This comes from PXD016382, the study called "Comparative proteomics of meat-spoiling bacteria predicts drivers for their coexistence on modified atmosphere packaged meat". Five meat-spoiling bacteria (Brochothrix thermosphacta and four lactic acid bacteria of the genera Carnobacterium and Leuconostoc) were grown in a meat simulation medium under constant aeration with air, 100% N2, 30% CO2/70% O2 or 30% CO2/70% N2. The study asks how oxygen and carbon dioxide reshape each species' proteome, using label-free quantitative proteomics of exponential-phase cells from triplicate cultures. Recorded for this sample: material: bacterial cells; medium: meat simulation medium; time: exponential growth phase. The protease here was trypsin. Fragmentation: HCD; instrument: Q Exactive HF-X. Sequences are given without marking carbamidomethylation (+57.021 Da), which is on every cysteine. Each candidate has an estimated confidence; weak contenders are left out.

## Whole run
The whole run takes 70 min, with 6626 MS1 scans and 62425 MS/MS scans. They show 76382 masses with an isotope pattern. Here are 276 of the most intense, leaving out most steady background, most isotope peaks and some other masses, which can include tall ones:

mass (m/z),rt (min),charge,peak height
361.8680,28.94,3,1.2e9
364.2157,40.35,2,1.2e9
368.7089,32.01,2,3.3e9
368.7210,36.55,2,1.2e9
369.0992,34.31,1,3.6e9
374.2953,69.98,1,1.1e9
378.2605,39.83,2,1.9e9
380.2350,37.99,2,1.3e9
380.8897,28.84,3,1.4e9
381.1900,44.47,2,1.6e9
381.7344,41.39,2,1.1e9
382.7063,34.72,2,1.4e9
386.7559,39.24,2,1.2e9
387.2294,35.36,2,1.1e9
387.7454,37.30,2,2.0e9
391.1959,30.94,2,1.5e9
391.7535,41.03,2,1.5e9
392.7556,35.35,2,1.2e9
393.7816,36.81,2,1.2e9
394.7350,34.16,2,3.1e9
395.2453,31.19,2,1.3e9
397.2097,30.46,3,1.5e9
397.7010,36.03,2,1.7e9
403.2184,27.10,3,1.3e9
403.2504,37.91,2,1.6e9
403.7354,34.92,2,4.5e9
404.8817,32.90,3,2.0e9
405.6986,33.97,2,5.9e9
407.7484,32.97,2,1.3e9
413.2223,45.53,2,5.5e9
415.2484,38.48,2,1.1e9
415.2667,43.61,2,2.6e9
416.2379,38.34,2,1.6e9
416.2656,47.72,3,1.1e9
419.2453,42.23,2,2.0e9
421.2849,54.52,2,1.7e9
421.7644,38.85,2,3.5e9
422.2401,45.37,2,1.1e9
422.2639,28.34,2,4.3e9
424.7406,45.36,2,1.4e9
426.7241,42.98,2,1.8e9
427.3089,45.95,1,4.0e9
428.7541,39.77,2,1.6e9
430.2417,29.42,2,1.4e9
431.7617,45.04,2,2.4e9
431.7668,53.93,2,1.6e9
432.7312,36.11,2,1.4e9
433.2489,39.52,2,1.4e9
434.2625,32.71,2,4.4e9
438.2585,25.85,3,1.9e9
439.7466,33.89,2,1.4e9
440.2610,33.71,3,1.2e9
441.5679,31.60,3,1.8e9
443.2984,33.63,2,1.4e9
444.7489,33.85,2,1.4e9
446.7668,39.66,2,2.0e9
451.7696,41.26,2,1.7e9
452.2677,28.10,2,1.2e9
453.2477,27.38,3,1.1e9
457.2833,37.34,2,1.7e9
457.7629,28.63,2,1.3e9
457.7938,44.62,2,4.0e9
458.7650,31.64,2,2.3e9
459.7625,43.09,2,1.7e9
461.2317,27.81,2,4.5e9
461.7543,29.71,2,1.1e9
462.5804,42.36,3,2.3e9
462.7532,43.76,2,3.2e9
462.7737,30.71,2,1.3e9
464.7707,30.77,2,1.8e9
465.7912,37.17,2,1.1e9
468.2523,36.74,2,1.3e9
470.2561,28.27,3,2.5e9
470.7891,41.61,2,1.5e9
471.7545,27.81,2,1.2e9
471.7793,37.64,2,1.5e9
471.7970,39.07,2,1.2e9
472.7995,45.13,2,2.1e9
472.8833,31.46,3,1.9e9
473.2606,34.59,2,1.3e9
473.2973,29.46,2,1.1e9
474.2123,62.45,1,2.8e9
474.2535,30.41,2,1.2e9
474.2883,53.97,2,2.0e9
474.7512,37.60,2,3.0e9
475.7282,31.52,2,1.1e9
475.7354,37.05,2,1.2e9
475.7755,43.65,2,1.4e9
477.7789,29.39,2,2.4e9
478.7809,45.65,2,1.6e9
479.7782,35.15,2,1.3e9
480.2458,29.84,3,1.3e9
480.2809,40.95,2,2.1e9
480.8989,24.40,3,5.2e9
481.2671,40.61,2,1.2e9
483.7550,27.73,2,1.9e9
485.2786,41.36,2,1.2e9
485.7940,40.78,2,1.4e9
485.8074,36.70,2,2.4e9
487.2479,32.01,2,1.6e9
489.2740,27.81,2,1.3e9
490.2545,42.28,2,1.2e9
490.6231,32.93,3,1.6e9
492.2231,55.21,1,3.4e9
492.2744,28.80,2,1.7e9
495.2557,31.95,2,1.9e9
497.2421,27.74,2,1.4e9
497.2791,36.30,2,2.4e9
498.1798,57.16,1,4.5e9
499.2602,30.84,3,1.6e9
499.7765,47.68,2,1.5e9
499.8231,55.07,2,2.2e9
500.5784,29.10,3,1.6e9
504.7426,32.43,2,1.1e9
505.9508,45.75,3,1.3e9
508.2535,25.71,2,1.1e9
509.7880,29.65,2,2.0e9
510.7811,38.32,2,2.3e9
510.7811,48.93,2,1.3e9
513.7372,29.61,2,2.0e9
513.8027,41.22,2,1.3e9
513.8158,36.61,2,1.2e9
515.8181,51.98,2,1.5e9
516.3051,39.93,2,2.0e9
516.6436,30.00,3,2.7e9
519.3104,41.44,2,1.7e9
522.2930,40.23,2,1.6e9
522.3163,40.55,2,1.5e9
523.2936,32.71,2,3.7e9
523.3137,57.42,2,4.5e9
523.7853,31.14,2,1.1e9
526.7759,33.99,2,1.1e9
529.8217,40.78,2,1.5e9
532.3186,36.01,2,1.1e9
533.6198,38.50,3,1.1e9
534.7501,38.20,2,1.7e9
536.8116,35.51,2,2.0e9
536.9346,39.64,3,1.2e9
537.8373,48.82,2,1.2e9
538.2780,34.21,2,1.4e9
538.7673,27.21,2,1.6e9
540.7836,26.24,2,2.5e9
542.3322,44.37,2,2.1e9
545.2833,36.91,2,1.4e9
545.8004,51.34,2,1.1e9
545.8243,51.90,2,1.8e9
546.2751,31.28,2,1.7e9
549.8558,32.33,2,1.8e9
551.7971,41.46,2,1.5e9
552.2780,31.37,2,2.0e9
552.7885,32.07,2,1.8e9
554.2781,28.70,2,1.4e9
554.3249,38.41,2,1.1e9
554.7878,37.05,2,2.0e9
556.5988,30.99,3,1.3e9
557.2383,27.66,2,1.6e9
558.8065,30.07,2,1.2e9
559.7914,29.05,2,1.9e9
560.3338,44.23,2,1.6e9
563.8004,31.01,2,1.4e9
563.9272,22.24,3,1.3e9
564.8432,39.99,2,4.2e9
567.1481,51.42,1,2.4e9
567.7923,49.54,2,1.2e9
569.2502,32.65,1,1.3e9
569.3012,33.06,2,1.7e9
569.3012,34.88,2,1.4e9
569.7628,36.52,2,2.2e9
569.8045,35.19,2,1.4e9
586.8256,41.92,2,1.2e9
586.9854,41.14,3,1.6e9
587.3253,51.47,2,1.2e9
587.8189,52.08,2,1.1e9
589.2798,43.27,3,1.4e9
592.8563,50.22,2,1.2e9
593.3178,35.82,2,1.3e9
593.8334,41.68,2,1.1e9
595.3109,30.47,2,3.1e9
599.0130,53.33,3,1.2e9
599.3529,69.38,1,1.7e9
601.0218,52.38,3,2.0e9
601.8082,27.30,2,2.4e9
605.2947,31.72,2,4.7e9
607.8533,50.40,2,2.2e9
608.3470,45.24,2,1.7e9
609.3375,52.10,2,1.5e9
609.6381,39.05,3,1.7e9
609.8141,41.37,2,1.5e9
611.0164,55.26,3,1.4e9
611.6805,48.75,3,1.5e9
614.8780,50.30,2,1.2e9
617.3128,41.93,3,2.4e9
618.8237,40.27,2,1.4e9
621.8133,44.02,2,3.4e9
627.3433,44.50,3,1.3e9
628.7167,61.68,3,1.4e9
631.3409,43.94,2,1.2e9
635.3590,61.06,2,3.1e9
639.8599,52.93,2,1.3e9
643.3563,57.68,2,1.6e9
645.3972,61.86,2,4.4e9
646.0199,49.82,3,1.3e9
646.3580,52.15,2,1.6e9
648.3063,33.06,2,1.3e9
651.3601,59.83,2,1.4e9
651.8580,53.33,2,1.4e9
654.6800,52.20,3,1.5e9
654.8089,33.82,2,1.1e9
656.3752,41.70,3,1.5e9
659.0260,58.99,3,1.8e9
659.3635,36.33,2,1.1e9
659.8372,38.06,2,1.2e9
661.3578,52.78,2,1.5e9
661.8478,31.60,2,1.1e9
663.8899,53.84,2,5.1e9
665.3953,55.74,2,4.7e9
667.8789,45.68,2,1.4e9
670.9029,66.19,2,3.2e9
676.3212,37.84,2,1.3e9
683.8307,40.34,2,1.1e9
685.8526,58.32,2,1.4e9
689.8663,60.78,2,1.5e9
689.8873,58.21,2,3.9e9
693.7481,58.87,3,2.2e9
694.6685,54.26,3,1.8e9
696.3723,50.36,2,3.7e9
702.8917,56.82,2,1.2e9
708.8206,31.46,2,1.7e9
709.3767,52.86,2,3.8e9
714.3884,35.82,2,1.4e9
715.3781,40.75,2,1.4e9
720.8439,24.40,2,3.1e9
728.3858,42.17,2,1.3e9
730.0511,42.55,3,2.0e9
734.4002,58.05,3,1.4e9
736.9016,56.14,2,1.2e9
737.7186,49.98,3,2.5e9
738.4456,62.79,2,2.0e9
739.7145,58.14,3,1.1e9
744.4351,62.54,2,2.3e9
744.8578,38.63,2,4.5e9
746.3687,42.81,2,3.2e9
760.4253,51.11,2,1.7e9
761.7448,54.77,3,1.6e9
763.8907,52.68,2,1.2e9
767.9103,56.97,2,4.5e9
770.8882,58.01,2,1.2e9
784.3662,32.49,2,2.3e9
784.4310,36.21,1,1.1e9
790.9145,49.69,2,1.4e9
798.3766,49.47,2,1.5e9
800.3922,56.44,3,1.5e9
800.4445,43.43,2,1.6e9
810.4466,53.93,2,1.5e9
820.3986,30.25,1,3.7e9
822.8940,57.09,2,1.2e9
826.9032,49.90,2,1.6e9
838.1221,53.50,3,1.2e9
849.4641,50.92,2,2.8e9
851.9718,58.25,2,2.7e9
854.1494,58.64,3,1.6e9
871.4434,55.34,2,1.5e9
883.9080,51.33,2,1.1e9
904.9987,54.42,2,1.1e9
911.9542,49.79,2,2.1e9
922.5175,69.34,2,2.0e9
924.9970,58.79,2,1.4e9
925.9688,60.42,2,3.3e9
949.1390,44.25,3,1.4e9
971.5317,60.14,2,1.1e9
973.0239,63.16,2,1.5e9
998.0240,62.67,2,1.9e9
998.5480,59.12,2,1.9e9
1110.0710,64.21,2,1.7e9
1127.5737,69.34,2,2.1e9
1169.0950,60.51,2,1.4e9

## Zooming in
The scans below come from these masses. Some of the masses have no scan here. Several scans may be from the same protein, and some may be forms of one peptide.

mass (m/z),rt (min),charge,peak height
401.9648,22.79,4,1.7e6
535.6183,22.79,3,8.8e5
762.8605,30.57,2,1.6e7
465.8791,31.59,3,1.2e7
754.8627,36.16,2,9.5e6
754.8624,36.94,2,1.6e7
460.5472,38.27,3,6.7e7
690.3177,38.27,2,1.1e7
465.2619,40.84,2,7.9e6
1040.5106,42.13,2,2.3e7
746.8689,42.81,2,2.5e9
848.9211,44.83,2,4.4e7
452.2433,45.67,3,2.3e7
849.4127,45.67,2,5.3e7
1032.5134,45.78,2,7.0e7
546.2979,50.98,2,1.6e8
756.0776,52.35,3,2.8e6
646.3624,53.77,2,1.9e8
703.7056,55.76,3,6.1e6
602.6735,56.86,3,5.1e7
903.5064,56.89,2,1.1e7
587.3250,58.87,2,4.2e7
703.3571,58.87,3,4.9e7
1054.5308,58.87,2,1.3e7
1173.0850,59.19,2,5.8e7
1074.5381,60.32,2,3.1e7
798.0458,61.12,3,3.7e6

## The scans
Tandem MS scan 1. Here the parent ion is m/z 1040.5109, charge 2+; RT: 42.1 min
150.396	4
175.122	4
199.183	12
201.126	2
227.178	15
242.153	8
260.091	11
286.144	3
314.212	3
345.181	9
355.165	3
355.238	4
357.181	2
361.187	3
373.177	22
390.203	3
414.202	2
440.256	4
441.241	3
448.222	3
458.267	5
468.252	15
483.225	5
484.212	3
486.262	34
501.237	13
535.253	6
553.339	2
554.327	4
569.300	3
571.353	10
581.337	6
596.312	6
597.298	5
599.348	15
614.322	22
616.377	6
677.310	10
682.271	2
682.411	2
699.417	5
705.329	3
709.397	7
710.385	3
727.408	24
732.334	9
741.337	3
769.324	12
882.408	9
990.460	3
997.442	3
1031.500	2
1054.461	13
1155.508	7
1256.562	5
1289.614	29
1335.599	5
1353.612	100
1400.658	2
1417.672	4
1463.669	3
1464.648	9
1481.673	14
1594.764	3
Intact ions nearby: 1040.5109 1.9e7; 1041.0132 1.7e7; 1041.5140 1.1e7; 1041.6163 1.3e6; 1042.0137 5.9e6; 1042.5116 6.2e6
Leading candidate: ILSGDIQPTTGDISM[Oxidation]SSGER (confident)
Matched peaks: 175.122 is y1 | 199.183 is a2 | 201.126 is int(LS) | 227.178 is b2 | 242.153 is int(IQ) | 260.091 is int(SGD) | 286.144 is int(GDI) | 314.212 is b3 | 357.181 is int(DIQ) | 361.187 is y3 | 373.177 is int(LSGD) | 414.202 is int(GDIQ) | 440.256 is int(IQPT) | 448.222 is y4 | 458.267 is a5 | 468.252 is b5-18 | 486.262 is b5 | 535.253 is y5 | 571.353 is a6 | 581.337 is b6-18 | 599.348 is b6 | 677.310 is y13^2+ | 699.417 is a7 | 705.329 is y7-64 | 709.397 is b7-18 | 710.385 is b7-17 | 727.408 is b7 | 732.334 is y14-18^2+ | 741.337 is y14^2+ | 769.324 is y7 | 882.408 is y8 | 990.460 is y10-64 | 997.442 is y9 | 1031.500 is p-18^2+ | 1054.461 is y10 | 1155.508 is y11 | 1256.562 is y12 | 1289.614 is y13-64 | 1335.599 is y13-18 | 1353.612 is y13 | 1417.672 is y14-64 | 1463.669 is y14-18 | 1464.648 is y14-17 | 1481.673 is y14 | 1594.764 is y15

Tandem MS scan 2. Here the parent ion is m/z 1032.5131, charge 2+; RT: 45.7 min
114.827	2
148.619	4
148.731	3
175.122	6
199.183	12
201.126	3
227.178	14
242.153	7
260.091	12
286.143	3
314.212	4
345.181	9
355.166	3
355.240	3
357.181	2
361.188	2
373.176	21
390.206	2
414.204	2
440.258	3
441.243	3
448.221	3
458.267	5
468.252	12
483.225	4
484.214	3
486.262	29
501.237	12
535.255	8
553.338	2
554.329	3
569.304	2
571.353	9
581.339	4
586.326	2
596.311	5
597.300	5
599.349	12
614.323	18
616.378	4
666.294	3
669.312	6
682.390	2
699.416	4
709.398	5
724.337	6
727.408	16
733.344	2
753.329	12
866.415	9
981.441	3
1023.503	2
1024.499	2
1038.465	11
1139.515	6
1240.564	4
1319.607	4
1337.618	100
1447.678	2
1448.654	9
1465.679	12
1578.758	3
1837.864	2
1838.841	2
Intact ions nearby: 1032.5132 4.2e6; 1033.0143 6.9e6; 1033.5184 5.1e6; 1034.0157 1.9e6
Against scan 1, this peptide measures about 16.00 Da lighter. Shared peaks include that scan's b3, b5, b6, b7, y1, y3, y4 and y5. Shifted by that mass: that scan's y7 to 753.329, y8 to 866.415, y9 to 981.441, y10 to 1038.465, y11 to 1139.515.
Leading candidate: ILSGDIQPTTGDISMSSGER (confident)
Matched peaks: 175.122 is y1 | 199.183 is a2 | 201.126 is int(LS) | 227.178 is b2 | 242.153 is int(IQ) | 260.091 is int(SGD) | 286.143 is int(GDI) | 314.212 is b3 | 357.181 is int(DIQ) | 361.188 is y3 | 373.176 is int(LSGD) | 414.204 is int(GDIQ) | 440.258 is int(IQPT) | 448.221 is y4 | 458.267 is a5 | 468.252 is b5-18 | 486.262 is b5 | 535.255 is y5 | 571.353 is a6 | 581.339 is b6-18 | 599.349 is b6 | 666.294 is y6 | 669.312 is y13^2+ | 699.416 is a7 | 709.398 is b7-18 | 724.337 is y14-18^2+ | 727.408 is b7 | 733.344 is y14^2+ | 753.329 is y7 | 866.415 is y8 | 981.441 is y9 | 1023.503 is p-18^2+ | 1038.465 is y10 | 1139.515 is y11 | 1240.564 is y12 | 1319.607 is y13-18 | 1337.618 is y13 | 1447.678 is y14-18 | 1448.654 is y14-17 | 1465.679 is y14 | 1578.758 is y15

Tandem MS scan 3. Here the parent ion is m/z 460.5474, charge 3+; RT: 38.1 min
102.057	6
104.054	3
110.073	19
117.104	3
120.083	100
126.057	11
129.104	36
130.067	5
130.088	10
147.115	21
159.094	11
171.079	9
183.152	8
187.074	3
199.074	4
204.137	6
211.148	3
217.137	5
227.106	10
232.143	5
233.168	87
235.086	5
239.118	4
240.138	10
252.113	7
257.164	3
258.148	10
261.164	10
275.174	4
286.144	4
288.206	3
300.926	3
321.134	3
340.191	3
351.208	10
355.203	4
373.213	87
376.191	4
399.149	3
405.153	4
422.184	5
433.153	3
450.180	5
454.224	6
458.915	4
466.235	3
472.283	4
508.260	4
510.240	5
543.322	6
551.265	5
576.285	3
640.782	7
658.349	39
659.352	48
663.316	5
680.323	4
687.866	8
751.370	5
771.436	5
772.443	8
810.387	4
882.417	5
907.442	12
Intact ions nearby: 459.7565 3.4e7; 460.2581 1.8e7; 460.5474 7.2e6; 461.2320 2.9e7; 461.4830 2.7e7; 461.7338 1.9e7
Leading candidate: VCTHMADVDFGK (confident)
Matched peaks: 104.054 is M immonium | 110.073 is H immonium | 120.083 is F immonium | 129.104 is y1-18 | 130.088 is y1-17 | 147.115 is y1 | 204.137 is y2 | 286.144 is int(ADV) | 351.208 is y3 | 376.191 is y7^2+ | 399.149 is int(CTH) | 466.235 is y4 | 510.240 is y9^2+ | 640.782 is y11^2+ | 663.316 is y6-17 | 751.370 is y7 | 882.417 is y8
Apparently also in the isolation window: FIDAVPEK, charge 2, m/z 459.76; its peaks: 261.164 is b2 | 373.213 is y3 | 472.283 is y4 | 543.322 is y5 | 658.349 is y6 | 771.436 is y7

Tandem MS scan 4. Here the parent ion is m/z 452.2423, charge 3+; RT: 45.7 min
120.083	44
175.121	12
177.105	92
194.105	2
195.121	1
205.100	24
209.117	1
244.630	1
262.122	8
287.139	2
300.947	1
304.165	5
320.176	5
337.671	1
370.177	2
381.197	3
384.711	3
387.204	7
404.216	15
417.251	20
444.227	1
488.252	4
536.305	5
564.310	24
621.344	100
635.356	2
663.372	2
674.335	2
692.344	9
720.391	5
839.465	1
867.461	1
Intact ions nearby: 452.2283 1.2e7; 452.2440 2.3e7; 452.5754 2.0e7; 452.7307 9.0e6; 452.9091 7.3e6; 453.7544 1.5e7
Leading candidate: RYPFVGFTPDR (confident)
Matched peaks: 120.083 is F immonium | 175.121 is y1 | 194.105 is y3^2+ | 209.117 is b3^2+ | 244.630 is y4^2+ | 320.176 is b2 | 337.671 is y6-18^2+ | 370.177 is y3-17 | 387.204 is y3 | 488.252 is y4 | 663.372 is b5 | 674.335 is y6-18 | 692.344 is y6 | 720.391 is b6 | 839.465 is a7 | 867.461 is b7

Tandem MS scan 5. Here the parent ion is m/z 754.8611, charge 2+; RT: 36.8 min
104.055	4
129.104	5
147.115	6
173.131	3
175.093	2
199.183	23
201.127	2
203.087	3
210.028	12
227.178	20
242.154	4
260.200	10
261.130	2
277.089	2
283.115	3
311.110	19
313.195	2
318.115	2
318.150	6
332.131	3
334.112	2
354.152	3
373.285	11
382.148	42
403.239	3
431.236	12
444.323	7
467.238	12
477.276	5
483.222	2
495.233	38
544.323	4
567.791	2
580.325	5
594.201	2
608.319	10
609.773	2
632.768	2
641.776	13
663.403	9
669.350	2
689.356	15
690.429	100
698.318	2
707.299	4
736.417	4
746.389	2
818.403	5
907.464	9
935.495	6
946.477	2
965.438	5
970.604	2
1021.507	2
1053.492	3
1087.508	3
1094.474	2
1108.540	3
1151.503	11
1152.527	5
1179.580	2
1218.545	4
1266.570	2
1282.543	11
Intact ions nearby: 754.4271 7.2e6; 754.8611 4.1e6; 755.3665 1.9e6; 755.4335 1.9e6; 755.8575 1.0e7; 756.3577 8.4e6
Leading candidate: IIMGEM[Oxidation]EPDSGSVK (confident)
Matched peaks: 104.055 is M immonium | 129.104 is y1-18 | 147.115 is y1 | 199.183 is a2 | 227.178 is b2 | 318.115 is int(MGE) | 334.112 is int(GEM[Oxidation]) | 477.276 is y5 | 483.222 is y9^2+ | 609.773 is y12-64^2+ | 632.768 is y12-18^2+ | 641.776 is y12^2+ | 689.356 is y7 | 698.318 is y13^2+ | 818.403 is y8 | 965.438 is y9 | 1087.508 is y11-64 | 1094.474 is y10 | 1151.503 is y11 | 1218.545 is y12-64 | 1282.543 is y12
Apparently also in the isolation window: MAEASNPYGDGLASK, charge 2, m/z 755.86; its peaks: 203.087 is b2 | 332.131 is b3 | 907.464 is y9 | 1021.507 is y10 | 1108.540 is y11 | 1179.580 is y12

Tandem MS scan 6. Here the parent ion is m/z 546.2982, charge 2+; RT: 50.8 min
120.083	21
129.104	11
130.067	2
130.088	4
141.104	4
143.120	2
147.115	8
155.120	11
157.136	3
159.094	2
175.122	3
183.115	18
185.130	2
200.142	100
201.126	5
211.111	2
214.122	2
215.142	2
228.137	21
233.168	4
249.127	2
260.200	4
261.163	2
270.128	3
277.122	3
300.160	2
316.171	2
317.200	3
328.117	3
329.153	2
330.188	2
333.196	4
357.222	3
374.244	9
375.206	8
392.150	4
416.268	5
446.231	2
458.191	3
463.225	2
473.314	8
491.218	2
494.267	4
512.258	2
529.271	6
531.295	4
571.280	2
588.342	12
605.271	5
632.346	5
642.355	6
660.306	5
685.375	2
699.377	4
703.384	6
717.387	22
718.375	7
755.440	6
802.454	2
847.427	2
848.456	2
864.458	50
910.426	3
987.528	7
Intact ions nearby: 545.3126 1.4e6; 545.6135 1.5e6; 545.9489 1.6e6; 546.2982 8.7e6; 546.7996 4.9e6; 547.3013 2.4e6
Leading candidate: NLFEDVNIK (confident)
Matched peaks: 120.083 is F immonium | 129.104 is y1-18 | 130.088 is y1-17 | 147.115 is y1 | 200.142 is a2 | 211.111 is b2-17 | 214.122 is int(VN) | 228.137 is b2 | 233.168 is int(LF-28) | 249.127 is int(FE-28) | 260.200 is y2 | 261.163 is int(LF) | 277.122 is int(FE) | 329.153 is int(DVN) | 374.244 is y3 | 375.206 is b3 | 392.150 is int(FED) | 458.191 is int(EDVN) | 473.314 is y4 | 491.218 is int(FEDV) | 588.342 is y5 | 699.377 is y6-18 | 717.387 is y6 | 847.427 is y7-17 | 864.458 is y7

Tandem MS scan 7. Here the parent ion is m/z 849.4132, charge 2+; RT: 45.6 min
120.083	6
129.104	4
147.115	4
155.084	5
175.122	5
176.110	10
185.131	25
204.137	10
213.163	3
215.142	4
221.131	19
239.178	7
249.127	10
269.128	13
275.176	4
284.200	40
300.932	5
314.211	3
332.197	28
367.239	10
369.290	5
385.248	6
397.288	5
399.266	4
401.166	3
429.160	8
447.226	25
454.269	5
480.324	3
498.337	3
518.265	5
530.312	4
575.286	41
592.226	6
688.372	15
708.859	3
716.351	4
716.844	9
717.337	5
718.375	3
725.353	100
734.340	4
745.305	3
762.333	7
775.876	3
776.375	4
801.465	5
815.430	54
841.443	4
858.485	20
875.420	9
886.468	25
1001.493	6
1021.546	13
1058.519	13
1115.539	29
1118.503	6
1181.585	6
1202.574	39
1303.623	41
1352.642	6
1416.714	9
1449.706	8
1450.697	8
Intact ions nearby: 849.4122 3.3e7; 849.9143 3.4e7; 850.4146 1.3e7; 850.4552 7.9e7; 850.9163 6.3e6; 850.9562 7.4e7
Leading candidate: FTPGNCYGLIGAN[Deamidated]GAGK (confident)
Matched peaks: 120.083 is F immonium | 129.104 is y1-18 | 147.115 is y1 | 155.084 is int(PG) | 204.137 is y2 | 221.131 is a2 | 249.127 is b2 | 269.128 is int(PGN) | 275.176 is y3 | 284.200 is int(GLI) | 332.197 is y4 | 429.160 is int(PGNC) | 447.226 is y5 | 518.265 is y6 | 575.286 is y7 | 592.226 is int(PGNCY) | 688.372 is y8 | 716.844 is y15-17^2+ | 725.353 is y15^2+ | 775.876 is y16^2+ | 776.375 is y16^2+ 13C | 801.465 is y9 | 858.485 is y10 | 1021.546 is y11 | 1181.585 is y12 | 1352.642 is y14 | 1449.706 is y15 | 1450.697 is y15 13C

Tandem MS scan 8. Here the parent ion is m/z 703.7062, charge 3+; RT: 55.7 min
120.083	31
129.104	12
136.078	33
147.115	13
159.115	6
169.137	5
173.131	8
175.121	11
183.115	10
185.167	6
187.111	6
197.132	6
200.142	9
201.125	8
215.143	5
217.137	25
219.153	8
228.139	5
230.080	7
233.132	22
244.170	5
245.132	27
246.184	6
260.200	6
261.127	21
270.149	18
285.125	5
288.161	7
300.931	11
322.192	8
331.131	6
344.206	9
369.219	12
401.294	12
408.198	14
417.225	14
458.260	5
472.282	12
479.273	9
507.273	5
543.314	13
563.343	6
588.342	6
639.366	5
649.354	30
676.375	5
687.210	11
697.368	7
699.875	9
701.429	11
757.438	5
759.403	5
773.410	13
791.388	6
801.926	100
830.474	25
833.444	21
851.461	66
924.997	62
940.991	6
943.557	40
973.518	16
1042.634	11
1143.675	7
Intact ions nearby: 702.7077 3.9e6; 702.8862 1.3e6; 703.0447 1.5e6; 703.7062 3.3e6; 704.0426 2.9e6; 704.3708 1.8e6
Leading candidate: YPFVGFTPDREIGNDLIR (confident)
Matched peaks: 120.083 is F immonium | 136.078 is Y immonium | 175.121 is y1 | 217.137 is int(PF-28) | 230.080 is int(ND) | 233.132 is a2 | 245.132 is int(PF) | 261.127 is b2 | 401.294 is y3 | 408.198 is b3 | 479.273 is a4 | 507.273 is b4 | 543.314 is y9^2+ | 649.354 is y11^2+ | 699.875 is y12^2+ | 773.410 is y13^2+ | 801.926 is y14^2+ | 851.461 is y15^2+ | 924.997 is y16^2+ | 973.518 is y17^2+

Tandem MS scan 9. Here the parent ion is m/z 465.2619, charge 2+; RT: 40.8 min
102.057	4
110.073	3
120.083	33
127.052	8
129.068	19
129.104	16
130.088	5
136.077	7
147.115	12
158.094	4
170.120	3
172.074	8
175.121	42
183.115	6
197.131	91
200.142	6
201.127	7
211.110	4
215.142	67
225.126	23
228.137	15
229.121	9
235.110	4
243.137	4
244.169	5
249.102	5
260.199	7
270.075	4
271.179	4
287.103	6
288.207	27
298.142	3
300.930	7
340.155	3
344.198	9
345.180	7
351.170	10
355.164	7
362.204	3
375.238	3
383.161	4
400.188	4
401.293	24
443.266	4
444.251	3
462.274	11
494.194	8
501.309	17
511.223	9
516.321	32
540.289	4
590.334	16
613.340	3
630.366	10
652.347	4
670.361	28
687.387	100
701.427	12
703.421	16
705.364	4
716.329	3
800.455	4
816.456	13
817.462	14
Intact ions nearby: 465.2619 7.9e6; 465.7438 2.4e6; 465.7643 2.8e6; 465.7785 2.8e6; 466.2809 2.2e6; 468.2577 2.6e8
Leading candidate: EIGNDLIR (confident)
Matched peaks: 102.057 is a1 | 158.094 is y1-17 | 172.074 is int(GN) | 175.121 is y1 | 201.127 is int(DL-28) | 215.142 is a2 | 225.126 is b2-18 | 229.121 is int(DL) | 243.137 is b2 | 271.179 is y2-17 | 287.103 is int(GND) | 288.207 is y2 | 344.198 is y6^2+ | 400.188 is int(IGND) | 401.293 is y3 | 511.223 is b5-18 | 516.321 is y4 | 613.340 is y5-17 | 630.366 is y5 | 670.361 is y6-17 | 687.387 is y6

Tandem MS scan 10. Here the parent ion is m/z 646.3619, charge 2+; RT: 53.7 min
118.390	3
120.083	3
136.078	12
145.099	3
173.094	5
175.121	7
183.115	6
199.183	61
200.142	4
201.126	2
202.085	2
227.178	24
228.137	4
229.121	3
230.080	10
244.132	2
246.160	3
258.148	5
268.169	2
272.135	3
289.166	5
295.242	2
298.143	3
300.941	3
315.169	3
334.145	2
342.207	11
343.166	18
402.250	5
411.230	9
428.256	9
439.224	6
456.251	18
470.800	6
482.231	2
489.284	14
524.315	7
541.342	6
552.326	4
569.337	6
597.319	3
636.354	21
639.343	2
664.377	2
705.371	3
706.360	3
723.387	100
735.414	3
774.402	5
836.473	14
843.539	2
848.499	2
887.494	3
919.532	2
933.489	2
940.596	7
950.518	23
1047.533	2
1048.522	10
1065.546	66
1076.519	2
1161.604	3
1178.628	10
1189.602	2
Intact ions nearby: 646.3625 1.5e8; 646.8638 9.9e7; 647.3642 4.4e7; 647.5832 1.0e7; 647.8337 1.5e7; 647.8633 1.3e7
Leading candidate: ILDNISFSLNR (confident)
Matched peaks: 120.083 is F immonium | 175.121 is y1 | 183.115 is int(IS-18) | 199.183 is a2 | 200.142 is int(NI-28) | 201.126 is int(IS) | 202.085 is int(DN-28) | 227.178 is b2 | 228.137 is int(NI) | 229.121 is int(LD) | 230.080 is int(DN) | 272.135 is y2-17 | 289.166 is y2 | 315.169 is int(NIS) | 342.207 is b3 | 343.166 is int(LDN) | 402.250 is y3 | 428.256 is a4 | 439.224 is b4-17 | 456.251 is b4 | 489.284 is y4 | 541.342 is a5 | 569.337 is b5 | 636.354 is y5 | 639.343 is b6-17 | 705.371 is y6-18 | 706.360 is y6-17 | 723.387 is y6 | 836.473 is y7 | 933.489 is y8-17 | 950.518 is y8 | 1047.533 is y9-18 | 1048.522 is y9-17 | 1065.546 is y9 | 1161.604 is y10-17 | 1178.628 is y10
Apparently also in the isolation window: TAAEALAFAEAVK, charge 2, m/z 646.36; its peaks: 173.094 is b2 | 244.132 is b3 | 664.377 is y6 | 735.414 is y7 | 848.499 is y8 | 919.532 is y9

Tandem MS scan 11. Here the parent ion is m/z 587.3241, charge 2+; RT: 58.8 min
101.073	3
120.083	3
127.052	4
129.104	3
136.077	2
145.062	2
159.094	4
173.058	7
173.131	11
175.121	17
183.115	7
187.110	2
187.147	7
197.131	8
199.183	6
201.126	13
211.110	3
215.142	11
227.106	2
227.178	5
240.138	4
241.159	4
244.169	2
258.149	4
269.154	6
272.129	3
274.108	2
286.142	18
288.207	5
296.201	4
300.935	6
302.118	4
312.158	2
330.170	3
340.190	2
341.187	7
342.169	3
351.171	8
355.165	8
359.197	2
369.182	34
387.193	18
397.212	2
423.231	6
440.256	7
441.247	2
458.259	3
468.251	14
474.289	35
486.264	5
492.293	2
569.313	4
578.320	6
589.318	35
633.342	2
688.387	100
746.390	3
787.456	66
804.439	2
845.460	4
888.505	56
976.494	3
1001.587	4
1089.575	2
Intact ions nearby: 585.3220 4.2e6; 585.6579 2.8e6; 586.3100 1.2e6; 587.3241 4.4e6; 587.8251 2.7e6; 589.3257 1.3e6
Leading candidate: GDLTVVDWLR (confident)
Matched peaks: 145.062 is a2 | 159.094 is W immonium | 173.058 is b2 | 173.131 is int(TV-28) | 175.121 is y1 | 183.115 is int(TV-18) | 187.147 is int(LT-28) | 197.131 is int(LT-18) | 201.126 is int(TV) | 215.142 is int(LT) | 258.149 is a3 | 286.142 is b3 | 288.207 is y2 | 302.118 is int(DW) | 312.158 is int(DLT-18) | 330.170 is int(DLT) | 359.197 is a4 | 369.182 is b4-18 | 387.193 is b4 | 468.251 is b5-18 | 474.289 is y3 | 486.264 is b5 | 492.293 is y8-18^2+ | 578.320 is p-18^2+ | 589.318 is y4 | 688.387 is y5 | 787.456 is y6 | 888.505 is y7 | 1001.587 is y8

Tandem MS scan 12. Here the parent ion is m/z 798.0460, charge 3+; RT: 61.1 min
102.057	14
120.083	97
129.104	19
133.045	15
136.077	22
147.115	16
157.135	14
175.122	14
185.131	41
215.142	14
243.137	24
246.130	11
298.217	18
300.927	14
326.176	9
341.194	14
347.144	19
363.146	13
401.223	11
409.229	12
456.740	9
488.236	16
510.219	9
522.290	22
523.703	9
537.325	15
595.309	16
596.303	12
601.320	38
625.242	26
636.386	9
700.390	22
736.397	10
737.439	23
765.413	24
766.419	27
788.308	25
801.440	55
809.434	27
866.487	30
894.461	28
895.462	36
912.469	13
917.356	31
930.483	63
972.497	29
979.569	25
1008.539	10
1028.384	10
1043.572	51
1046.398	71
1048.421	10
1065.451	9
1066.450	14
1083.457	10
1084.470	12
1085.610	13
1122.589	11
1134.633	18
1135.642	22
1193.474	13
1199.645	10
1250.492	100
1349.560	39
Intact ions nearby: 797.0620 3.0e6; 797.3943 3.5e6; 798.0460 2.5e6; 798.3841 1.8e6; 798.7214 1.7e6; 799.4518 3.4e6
Leading candidate: [Gln->pyro-Glu]-QNHFDYEEFGVLETVIM[Oxidation]GHK (confident)
Matched peaks: 102.057 is E immonium | 120.083 is F immonium | 129.104 is y1-18 | 136.077 is Y immonium | 147.115 is y1 | 215.142 is int(LE-28) | 243.137 is int(LE) | 341.194 is y3 | 363.146 is b3 | 401.223 is y7^2+ | 456.740 is y8-18^2+ | 488.236 is y4 | 510.219 is b4 | 522.290 is y9^2+ | 523.703 is b8^2+ | 537.325 is y5-64 | 601.320 is y5 | 625.242 is b5 | 700.390 is y6 | 737.439 is y7-64 | 788.308 is b6 | 801.440 is y7 | 866.487 is y8-64 | 912.469 is y8-18 | 917.356 is b7 | 930.483 is y8 | 979.569 is y9-64 | 1028.384 is b8-18 | 1043.572 is y9 | 1046.398 is b8 | 1193.474 is b9 | 1250.492 is b10 | 1349.560 is b11

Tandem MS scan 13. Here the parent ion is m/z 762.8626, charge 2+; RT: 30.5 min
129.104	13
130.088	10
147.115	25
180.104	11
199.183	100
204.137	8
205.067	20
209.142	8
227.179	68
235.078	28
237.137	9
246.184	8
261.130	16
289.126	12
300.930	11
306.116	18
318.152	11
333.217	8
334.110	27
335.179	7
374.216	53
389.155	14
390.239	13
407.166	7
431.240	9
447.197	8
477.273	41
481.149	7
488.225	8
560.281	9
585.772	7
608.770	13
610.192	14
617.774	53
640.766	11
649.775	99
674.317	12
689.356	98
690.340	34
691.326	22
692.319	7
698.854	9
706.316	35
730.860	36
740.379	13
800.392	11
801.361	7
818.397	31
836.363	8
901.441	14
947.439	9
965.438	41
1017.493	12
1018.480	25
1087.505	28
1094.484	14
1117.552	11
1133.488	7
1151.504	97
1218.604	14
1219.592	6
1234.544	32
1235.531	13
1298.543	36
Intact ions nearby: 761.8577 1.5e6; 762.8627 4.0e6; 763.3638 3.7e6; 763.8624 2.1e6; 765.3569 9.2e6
Against scan 5, the neutral mass is about 16.00 Da heavier. Recurring here: scan 5's b2, y1, y5, y7, y8, y9, y10 and y11. Shifted by that mass, divided by the ion's charge: that scan's y12 to 1298.543, y12^2+ to 649.775, y13^2+ to 706.316.
Leading candidate: IIM[Oxidation]GEM[Oxidation]EPDSGSVK (confident)
Matched peaks: 129.104 is y1-18 | 130.088 is y1-17 | 147.115 is y1 | 199.183 is a2 | 205.067 is int(M[Oxidation]G) | 227.179 is b2 | 246.184 is y2 | 261.130 is int(IM[Oxidation]) | 318.152 is int(IM[Oxidation]G) | 333.217 is y3 | 334.110 is int(M[Oxidation]GE) | 374.216 is b3 | 390.239 is y4 | 431.240 is b4 | 447.197 is int(IM[Oxidation]GE) | 477.273 is y5 | 481.149 is int(M[Oxidation]GEM[Oxidation]) | 560.281 is b5 | 617.774 is y12-64^2+ | 640.766 is y12-18^2+ | 649.775 is y12^2+ | 674.317 is y13-64^2+ | 689.356 is y7 | 706.316 is y13^2+ | 730.860 is p-64^2+ | 800.392 is y8-18 | 818.397 is y8 | 836.363 is b7 | 901.441 is y9-64 | 965.438 is y9 | 1087.505 is y11-64 | 1094.484 is y10 | 1133.488 is y11-18 | 1151.504 is y11 | 1234.544 is y12-64 | 1298.543 is y12

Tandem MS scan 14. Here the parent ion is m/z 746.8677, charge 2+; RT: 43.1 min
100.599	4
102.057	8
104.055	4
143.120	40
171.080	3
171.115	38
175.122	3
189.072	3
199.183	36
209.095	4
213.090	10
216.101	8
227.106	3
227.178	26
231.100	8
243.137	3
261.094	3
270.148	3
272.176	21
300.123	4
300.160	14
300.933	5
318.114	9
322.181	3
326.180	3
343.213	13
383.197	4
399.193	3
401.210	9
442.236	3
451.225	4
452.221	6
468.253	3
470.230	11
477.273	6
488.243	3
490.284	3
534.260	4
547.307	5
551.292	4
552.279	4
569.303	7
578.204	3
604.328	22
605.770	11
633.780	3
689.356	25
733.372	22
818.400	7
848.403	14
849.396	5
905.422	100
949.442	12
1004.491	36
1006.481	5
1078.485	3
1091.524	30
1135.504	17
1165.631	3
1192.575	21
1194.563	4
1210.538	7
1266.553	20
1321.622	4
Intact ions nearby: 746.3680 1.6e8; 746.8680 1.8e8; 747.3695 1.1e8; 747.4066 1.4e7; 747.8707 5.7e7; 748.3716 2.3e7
Against scan 5, this peptide measures about 15.99 Da lighter. Recurring here: scan 5's b2, y5, y7 and y8. Shifted by that mass, divided by the ion's charge: scan 5's y9 to 949.442, y10 to 1078.485, y11 to 1135.504, y12 to 1266.553, y12^2+ to 633.780.
Leading candidate: IIMGEMEPDSGSVK (probable)
Matched peaks: 102.057 is E immonium | 104.055 is M immonium | 199.183 is a2 | 227.178 is b2 | 300.123 is int(PDS) | 318.114 is int(MGE) | 477.273 is y5 | 633.780 is y12^2+ | 689.356 is y7 | 818.400 is y8 | 949.442 is y9 | 1078.485 is y10 | 1135.504 is y11 | 1266.553 is y12
Apparently also in the isolation window: GLETSVGDEGGFAPR, charge 2, m/z 746.37; its peaks: 171.115 is b2 | 175.122 is y1 | 272.176 is y2 | 300.160 is b3 | 343.213 is y3 | 401.210 is b4 | 488.243 is b5 | 490.284 is y4 | 547.307 is y5 | 604.328 is y6 | 733.372 is y7 | 848.403 is y8 | 905.422 is y9 | 1004.491 is y10 | 1091.524 is y11 | 1192.575 is y12 | 1321.622 is y13

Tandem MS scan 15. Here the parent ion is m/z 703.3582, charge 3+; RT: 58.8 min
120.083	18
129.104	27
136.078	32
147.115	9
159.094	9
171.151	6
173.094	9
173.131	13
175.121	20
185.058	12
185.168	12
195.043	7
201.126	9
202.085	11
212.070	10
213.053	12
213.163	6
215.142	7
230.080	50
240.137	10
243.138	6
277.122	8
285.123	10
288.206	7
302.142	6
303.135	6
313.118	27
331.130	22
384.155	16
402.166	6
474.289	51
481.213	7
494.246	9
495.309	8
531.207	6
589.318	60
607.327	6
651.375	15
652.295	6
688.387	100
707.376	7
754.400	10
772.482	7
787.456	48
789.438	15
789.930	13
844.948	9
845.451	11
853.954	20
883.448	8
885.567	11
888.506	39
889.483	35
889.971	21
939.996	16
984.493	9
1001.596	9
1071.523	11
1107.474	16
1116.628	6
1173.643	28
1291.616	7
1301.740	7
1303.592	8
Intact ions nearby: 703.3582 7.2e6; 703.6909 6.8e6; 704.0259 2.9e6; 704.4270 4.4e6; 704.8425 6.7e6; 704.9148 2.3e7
Relative to scan 11, this peptide measures about 934.42 Da heavier. The peaks in common include that scan's y1, y2, y3, y4, y5, y6, y7 and y8. Moved by the same mass: that scan's b2 to 1107.474 (b10 here).
Leading candidate: DNTAEFEKGDLTVVDWLR (confident)
Matched peaks: 120.083 is F immonium | 159.094 is W immonium | 173.094 is int(TA) | 173.131 is int(TV-28) | 175.121 is y1 | 201.126 is int(TV) | 202.085 is a2 | 212.070 is b2-18 | 213.053 is b2-17 | 215.142 is int(LT) | 230.080 is b2 | 277.122 is int(EF) | 288.206 is y2 | 303.135 is a3 | 313.118 is b3-18 | 331.130 is b3 | 384.155 is b4-18 | 402.166 is b4 | 474.289 is y3 | 531.207 is b5 | 589.318 is y4 | 651.375 is y11^2+ | 688.387 is y5 | 707.376 is y12-17^2+ | 787.456 is y6 | 789.438 is y13^2+ | 844.948 is y14-18^2+ | 845.451 is y14-18^2+ 13C | 853.954 is y14^2+ | 888.506 is y7 | 939.996 is y16^2+ | 1001.596 is y8 | 1107.474 is b10 | 1116.628 is y9 | 1173.643 is y10 | 1301.740 is y11 | 1303.592 is b12-18

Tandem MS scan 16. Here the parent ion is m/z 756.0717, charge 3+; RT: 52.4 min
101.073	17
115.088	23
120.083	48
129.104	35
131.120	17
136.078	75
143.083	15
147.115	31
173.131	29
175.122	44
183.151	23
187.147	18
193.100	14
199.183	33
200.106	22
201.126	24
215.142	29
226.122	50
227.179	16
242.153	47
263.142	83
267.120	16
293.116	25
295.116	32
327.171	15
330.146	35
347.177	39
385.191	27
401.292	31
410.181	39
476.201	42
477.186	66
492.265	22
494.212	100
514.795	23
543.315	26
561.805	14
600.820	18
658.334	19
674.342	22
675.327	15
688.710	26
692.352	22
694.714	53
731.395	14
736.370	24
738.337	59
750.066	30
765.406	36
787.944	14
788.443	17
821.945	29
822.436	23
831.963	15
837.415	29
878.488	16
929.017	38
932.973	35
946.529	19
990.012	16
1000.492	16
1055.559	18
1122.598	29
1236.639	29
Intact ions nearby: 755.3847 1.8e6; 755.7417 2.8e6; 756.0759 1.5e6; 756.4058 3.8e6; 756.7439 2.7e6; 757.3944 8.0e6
Leading candidate: RYPFVGFTPDREIGNDLIR with an M+1 precursor (unlikely)
Matched peaks: 120.083 is F immonium | 136.078 is Y immonium | 175.122 is y1 | 401.292 is y3 | 543.315 is y9^2+ | 600.820 is y10^2+ | 750.066 is p-17^3+

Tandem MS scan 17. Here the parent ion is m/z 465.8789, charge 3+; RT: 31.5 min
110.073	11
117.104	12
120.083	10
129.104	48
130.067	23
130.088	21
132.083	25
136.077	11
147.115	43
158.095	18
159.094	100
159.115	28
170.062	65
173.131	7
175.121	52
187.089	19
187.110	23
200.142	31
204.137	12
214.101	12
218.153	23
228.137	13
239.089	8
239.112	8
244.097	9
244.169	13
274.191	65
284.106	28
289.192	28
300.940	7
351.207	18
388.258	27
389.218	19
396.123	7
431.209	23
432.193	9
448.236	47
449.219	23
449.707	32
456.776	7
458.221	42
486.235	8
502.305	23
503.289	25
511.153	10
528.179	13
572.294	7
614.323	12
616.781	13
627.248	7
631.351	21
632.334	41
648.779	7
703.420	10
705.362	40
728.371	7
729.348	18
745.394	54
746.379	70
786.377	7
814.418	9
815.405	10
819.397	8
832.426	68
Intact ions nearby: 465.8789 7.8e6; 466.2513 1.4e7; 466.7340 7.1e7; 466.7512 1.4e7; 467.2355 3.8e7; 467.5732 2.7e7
Relative to scan 3, the neutral mass is about 15.99 Da heavier. Shared peaks include scan 3's y1, y2 and y3. Moved by the same mass, divided by the ion's charge: scan 3's y11^2+ to 648.779.
Leading candidate: VCTHM[Oxidation]ADVDFGK (probable)
Matched peaks: 110.073 is H immonium | 120.083 is F immonium | 129.104 is y1-18 | 130.088 is y1-17 | 147.115 is y1 | 187.110 is y2-17 | 204.137 is y2 | 351.207 is y3 | 449.707 is y8^2+ | 616.781 is y11-64^2+ | 627.248 is b5-18 | 648.779 is y11^2+
Apparently also in the isolation window: VSNEIDVR, charge 2, m/z 466.25; its peaks: 175.121 is y1 | 274.191 is y2 | 389.218 is y3 | 502.305 is y4 | 631.351 is y5 | 745.394 is y6 | 832.426 is y7

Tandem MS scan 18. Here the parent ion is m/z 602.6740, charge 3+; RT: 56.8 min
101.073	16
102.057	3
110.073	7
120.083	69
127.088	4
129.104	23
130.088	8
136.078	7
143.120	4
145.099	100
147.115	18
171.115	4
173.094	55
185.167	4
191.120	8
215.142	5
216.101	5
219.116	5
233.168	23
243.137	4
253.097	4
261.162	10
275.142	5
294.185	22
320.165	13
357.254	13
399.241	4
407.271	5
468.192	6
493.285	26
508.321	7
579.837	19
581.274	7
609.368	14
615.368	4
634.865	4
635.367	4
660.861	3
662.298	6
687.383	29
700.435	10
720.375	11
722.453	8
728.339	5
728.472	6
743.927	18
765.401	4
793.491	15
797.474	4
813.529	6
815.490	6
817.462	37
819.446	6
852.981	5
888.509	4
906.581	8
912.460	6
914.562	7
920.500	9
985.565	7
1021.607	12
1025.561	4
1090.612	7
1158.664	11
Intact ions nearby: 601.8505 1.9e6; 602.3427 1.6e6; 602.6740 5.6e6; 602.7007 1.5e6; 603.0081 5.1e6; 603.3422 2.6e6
Leading candidate: TAFISQHDIAITTLFK (confident)
Matched peaks: 101.073 is Q immonium | 110.073 is H immonium | 120.083 is F immonium | 129.104 is y1-18 | 130.088 is y1-17 | 145.099 is a2 | 147.115 is y1 | 173.094 is b2 | 191.120 is int(AF-28) | 215.142 is int(IT) | 216.101 is int(SQ) | 219.116 is int(AF) | 233.168 is int(FI-28) | 253.097 is int(HD) | 261.162 is int(FI) | 294.185 is y2 | 320.165 is b3 | 407.271 is y3 | 468.192 is int(SQHD) | 508.321 is y4 | 579.837 is y10^2+ | 609.368 is y5 | 634.865 is y11-18^2+ | 635.367 is y11-18^2+ 13C | 687.383 is y12^2+ | 722.453 is y6 | 743.927 is y13^2+ | 793.491 is y7 | 817.462 is y14^2+ | 852.981 is y15^2+ | 906.581 is y8 | 1021.607 is y9 | 1158.664 is y10

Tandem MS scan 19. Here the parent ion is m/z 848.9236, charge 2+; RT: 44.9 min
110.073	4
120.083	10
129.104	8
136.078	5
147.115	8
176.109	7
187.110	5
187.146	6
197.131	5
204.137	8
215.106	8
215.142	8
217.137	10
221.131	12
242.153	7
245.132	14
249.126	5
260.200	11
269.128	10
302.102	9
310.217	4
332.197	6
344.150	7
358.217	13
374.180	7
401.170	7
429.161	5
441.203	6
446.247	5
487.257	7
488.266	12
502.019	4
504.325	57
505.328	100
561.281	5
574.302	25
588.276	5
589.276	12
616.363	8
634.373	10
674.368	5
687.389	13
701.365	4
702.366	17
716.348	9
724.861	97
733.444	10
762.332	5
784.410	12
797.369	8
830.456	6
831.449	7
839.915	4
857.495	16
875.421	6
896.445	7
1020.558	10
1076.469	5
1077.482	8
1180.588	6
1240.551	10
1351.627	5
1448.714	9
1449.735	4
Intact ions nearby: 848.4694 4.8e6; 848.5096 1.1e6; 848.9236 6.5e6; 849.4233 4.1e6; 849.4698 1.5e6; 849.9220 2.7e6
Relative to scan 7, the neutral mass is about 0.98 Da lighter. The peaks in common include scan 7's b2, y1, y2 and y4. Shifted by that mass: scan 7's y5 to 446.247, y7 to 574.302, y8 to 687.389, y10 to 857.495, y11 to 1020.558.
Leading candidate: FTPGNCYGLIGANGAGK (confident)
Matched peaks: 120.083 is F immonium | 129.104 is y1-18 | 136.078 is Y immonium | 147.115 is y1 | 187.110 is y2-17 | 204.137 is y2 | 221.131 is a2 | 242.153 is int(IGA) | 249.126 is b2 | 269.128 is int(PGN) | 332.197 is y4 | 429.161 is int(PGNC) | 446.247 is y5 | 574.302 is y7 | 687.389 is y8 | 716.348 is y15-17^2+ | 724.861 is y15^2+ | 839.915 is p-18^2+ | 857.495 is y10 | 1020.558 is y11 | 1180.588 is y12 | 1448.714 is y15

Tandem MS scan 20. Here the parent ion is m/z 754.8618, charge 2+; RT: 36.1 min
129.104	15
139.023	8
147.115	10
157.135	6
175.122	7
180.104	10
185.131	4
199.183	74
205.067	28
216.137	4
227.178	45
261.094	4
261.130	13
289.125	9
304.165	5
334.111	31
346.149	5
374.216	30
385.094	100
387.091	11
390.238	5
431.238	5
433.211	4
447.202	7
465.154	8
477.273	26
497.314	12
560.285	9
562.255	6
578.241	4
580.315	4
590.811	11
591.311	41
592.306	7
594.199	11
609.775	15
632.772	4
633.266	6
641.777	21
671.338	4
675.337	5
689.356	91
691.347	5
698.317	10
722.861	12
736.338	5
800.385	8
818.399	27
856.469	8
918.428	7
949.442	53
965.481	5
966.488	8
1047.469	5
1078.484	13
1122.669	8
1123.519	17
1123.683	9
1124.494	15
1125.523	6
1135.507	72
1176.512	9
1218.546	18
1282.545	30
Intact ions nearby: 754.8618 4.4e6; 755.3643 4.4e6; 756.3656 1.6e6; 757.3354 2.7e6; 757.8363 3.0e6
Same precursor as scan 5. A modification may sit on another residue here, which would move the fragments between the two sites. Shared peaks include scan 5's b2, y1, y5, y7, y8, y12, y12^2+ and y13^2+.
Leading candidate: IIM[Oxidation]GEMEPDSGSVK (confident)
Matched peaks: 129.104 is y1-18 | 147.115 is y1 | 199.183 is a2 | 205.067 is int(M[Oxidation]G) | 227.178 is b2 | 261.094 is int(EM) | 261.130 is int(IM[Oxidation]) | 334.111 is int(M[Oxidation]GE) | 374.216 is b3 | 390.238 is y4 | 431.238 is b4 | 465.154 is int(M[Oxidation]GEM) | 477.273 is y5 | 560.285 is b5 | 592.306 is y6 | 609.775 is y12-64^2+ | 632.772 is y12-18^2+ | 633.266 is y12-17^2+ | 641.777 is y12^2+ | 671.338 is y7-18 | 689.356 is y7 | 698.317 is y13^2+ | 722.861 is p-64^2+ | 800.385 is y8-18 | 818.399 is y8 | 949.442 is y9 | 1078.484 is y10 | 1135.507 is y11 | 1176.512 is b11 | 1218.546 is y12-64 | 1282.545 is y12

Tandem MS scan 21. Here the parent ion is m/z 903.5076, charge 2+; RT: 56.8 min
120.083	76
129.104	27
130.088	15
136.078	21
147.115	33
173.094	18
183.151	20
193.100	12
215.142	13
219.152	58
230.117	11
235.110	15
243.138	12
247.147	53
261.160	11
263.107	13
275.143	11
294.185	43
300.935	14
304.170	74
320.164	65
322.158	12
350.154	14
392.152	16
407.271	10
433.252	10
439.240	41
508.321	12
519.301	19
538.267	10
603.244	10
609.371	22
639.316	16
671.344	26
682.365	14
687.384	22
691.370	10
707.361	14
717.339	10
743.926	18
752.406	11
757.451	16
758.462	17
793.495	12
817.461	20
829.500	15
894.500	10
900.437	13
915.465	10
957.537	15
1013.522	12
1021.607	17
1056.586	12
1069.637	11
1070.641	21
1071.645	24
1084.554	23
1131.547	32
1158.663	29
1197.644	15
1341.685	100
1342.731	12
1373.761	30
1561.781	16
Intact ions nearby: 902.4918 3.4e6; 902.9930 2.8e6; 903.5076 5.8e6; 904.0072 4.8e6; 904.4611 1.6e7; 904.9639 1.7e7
The same neutral mass as scan 18, at another charge and at about the same time. Recurring here: that scan's y4, y5, y7, y9, y10, y12^2+, y13^2+ and y14^2+.
Leading candidate: TAFISQHDIAITTLFK (confident)
Matched peaks: 120.083 is F immonium | 129.104 is y1-18 | 130.088 is y1-17 | 147.115 is y1 | 173.094 is b2 | 294.185 is y2 | 320.164 is b3 | 407.271 is y3 | 433.252 is b4 | 508.321 is y4 | 609.371 is y5 | 687.384 is y12^2+ | 691.370 is b13-18^2+ | 743.926 is y13^2+ | 793.495 is y7 | 817.461 is y14^2+ | 894.500 is p-18^2+ | 900.437 is b8 | 1013.522 is b9 | 1021.607 is y9 | 1084.554 is b10 | 1158.663 is y10 | 1197.644 is b11 | 1373.761 is y12

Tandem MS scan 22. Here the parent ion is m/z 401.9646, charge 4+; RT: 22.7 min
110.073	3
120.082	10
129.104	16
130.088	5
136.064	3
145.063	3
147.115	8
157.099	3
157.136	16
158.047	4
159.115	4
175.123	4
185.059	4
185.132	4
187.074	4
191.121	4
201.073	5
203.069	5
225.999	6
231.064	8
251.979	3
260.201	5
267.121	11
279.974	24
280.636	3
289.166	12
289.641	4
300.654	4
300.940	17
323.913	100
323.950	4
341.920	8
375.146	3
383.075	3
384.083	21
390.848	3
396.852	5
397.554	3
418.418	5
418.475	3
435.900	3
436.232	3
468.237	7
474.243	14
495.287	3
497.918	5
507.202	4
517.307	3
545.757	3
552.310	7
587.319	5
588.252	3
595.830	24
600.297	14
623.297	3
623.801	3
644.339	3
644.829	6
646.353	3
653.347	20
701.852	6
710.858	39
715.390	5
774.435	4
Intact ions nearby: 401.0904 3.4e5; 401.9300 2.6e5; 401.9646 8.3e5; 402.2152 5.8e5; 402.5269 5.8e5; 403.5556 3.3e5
Leading candidate: LAN[Deamidated]DSNSKKEEQIK (probable)
Matched peaks: 129.104 is y1-18 | 130.088 is y1-17 | 147.115 is y1 | 157.136 is a2 | 185.132 is b2 | 260.201 is y2 | 397.554 is y10^3+ | 435.900 is y11^3+ | 436.232 is y11^3+ 13C | 474.243 is y12^3+ | 495.287 is y8^2+ | 497.918 is y13^3+ | 517.307 is y4 | 552.310 is y9^2+ | 587.319 is y10-17^2+ | 595.830 is y10^2+ | 600.297 is b11-18^2+ | 644.339 is y11-18^2+ | 644.829 is y11-17^2+ | 646.353 is y5 | 653.347 is y11^2+ | 701.852 is y12-18^2+ | 710.858 is y12^2+ | 774.435 is y6

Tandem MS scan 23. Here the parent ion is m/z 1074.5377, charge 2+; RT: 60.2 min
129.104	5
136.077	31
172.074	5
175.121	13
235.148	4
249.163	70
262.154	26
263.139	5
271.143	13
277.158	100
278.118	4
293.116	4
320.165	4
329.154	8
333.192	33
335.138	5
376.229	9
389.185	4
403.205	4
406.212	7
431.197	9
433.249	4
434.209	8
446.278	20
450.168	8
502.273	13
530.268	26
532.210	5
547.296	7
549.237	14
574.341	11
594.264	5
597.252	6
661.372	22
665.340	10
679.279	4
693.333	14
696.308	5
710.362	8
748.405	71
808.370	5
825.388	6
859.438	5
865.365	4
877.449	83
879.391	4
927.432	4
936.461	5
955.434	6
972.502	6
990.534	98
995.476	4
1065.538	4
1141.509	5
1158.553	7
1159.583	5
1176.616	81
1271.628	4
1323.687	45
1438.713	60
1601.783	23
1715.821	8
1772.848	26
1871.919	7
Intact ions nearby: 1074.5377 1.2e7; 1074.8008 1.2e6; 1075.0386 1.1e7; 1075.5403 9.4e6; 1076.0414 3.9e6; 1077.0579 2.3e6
Leading candidate: LYVGNYDFWLESSQLASR (confident)
Matched peaks: 136.077 is Y immonium | 172.074 is int(GN) | 175.121 is y1 | 249.163 is a2 | 262.154 is y2 | 271.143 is int(VGN) | 277.158 is b2 | 278.118 is int(NY) | 320.165 is int(YVG) | 333.192 is y3 | 335.138 is int(GNY) | 376.229 is b3 | 433.249 is b4 | 434.209 is int(YVGN) | 446.278 is y4 | 450.168 is int(GNYD) | 530.268 is b5-17 | 547.296 is b5 | 574.341 is y5 | 661.372 is y6 | 693.333 is b6-17 | 710.362 is b6 | 748.405 is y7 | 808.370 is b7-17 | 825.388 is b7 | 859.438 is y8-18 | 877.449 is y8 | 936.461 is y16^2+ | 955.434 is b8-17 | 990.534 is y9 | 1065.538 is p-18^2+ | 1141.509 is b9-17 | 1159.583 is y10-17 | 1176.616 is y10 | 1271.628 is b10 | 1323.687 is y11 | 1438.713 is y12 | 1601.783 is y13 | 1715.821 is y14 | 1772.848 is y15 | 1871.919 is y16

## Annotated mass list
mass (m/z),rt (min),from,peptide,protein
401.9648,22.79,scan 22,LAN[Deamidated]DSNSKKEEQIK,ATP-binding cassette domain-containing protein (A0AAW9JV58)
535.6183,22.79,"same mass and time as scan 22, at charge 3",LAN[Deamidated]DSNSKKEEQIK,ATP-binding cassette domain-containing protein (A0AAW9JV58)
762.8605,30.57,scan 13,IIM[Oxidation]GEM[Oxidation]EPDSGSVK,ATP-binding cassette domain-containing protein (A0AAW9JV58)
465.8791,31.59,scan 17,VCTHM[Oxidation]ADVDFGK,ATP-binding cassette domain-containing protein (A0AAW9JV58)
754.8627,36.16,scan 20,IIM[Oxidation]GEMEPDSGSVK,ATP-binding cassette domain-containing protein (A0AAW9JV58)
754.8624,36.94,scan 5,IIMGEM[Oxidation]EPDSGSVK,ATP-binding cassette domain-containing protein (A0AAW9JV58)
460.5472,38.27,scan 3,VCTHMADVDFGK,ATP-binding cassette domain-containing protein (A0AAW9JV58)
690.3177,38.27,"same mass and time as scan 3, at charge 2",VCTHMADVDFGK,ATP-binding cassette domain-containing protein (A0AAW9JV58)
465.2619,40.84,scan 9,EIGNDLIR,ATP-binding cassette domain-containing protein (A0AAW9JV58)
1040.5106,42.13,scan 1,ILSGDIQPTTGDISM[Oxidation]SSGER,ATP-binding cassette domain-containing protein (A0AAW9JV58)
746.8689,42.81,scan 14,IIMGEMEPDSGSVK,ATP-binding cassette domain-containing protein (A0AAW9JV58)
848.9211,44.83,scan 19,FTPGNCYGLIGANGAGK,ATP-binding cassette domain-containing protein (A0AAW9JV58)
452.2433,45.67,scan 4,RYPFVGFTPDR,ATP-binding cassette domain-containing protein (A0AAW9JV58)
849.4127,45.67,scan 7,FTPGNCYGLIGAN[Deamidated]GAGK,ATP-binding cassette domain-containing protein (A0AAW9JV58)
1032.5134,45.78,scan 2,ILSGDIQPTTGDISMSSGER,ATP-binding cassette domain-containing protein (A0AAW9JV58)
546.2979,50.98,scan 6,NLFEDVNIK,ATP-binding cassette domain-containing protein (A0AAW9JV58)
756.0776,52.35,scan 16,RYPFVGFTPDREIGNDLIR with an M+1 precursor (only a guess),"ATP-binding cassette domain-containing protein (A0AAW9JV58), if the peptide is right"
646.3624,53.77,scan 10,ILDNISFSLNR,ATP-binding cassette domain-containing protein (A0AAW9JV58)
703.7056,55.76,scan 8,YPFVGFTPDREIGNDLIR,ATP-binding cassette domain-containing protein (A0AAW9JV58)
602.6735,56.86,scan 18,TAFISQHDIAITTLFK,ATP-binding cassette domain-containing protein (A0AAW9JV58)
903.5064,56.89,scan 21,TAFISQHDIAITTLFK,ATP-binding cassette domain-containing protein (A0AAW9JV58)
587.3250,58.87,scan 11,GDLTVVDWLR,ATP-binding cassette domain-containing protein (A0AAW9JV58)
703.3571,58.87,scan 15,DNTAEFEKGDLTVVDWLR,ATP-binding cassette domain-containing protein (A0AAW9JV58)
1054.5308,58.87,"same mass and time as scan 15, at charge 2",DNTAEFEKGDLTVVDWLR,ATP-binding cassette domain-containing protein (A0AAW9JV58)
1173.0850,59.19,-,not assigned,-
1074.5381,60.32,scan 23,LYVGNYDFWLESSQLASR,ATP-binding cassette domain-containing protein (A0AAW9JV58)
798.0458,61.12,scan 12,[Gln->pyro-Glu]-QNHFDYEEFGVLETVIM[Oxidation]GHK,ATP-binding cassette domain-containing protein (A0AAW9JV58)

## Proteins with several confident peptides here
- Scans 1, 2, 3, 4, 5, 6, 7, 8, 9, 10, 11, 12, 13, 14, 15, 17, 18, 19, 20, 21, 22 and 23: 15 peptides of ATP-binding cassette domain-containing protein (RAK27_02555, A0AAW9JV58). These scans cover residues 15-40, 46-65, 71-90, 218-229, 232-263, 303-321, 334-344, 348-377 and 390-407 of its 542 residues. Scan 16 may belong here too.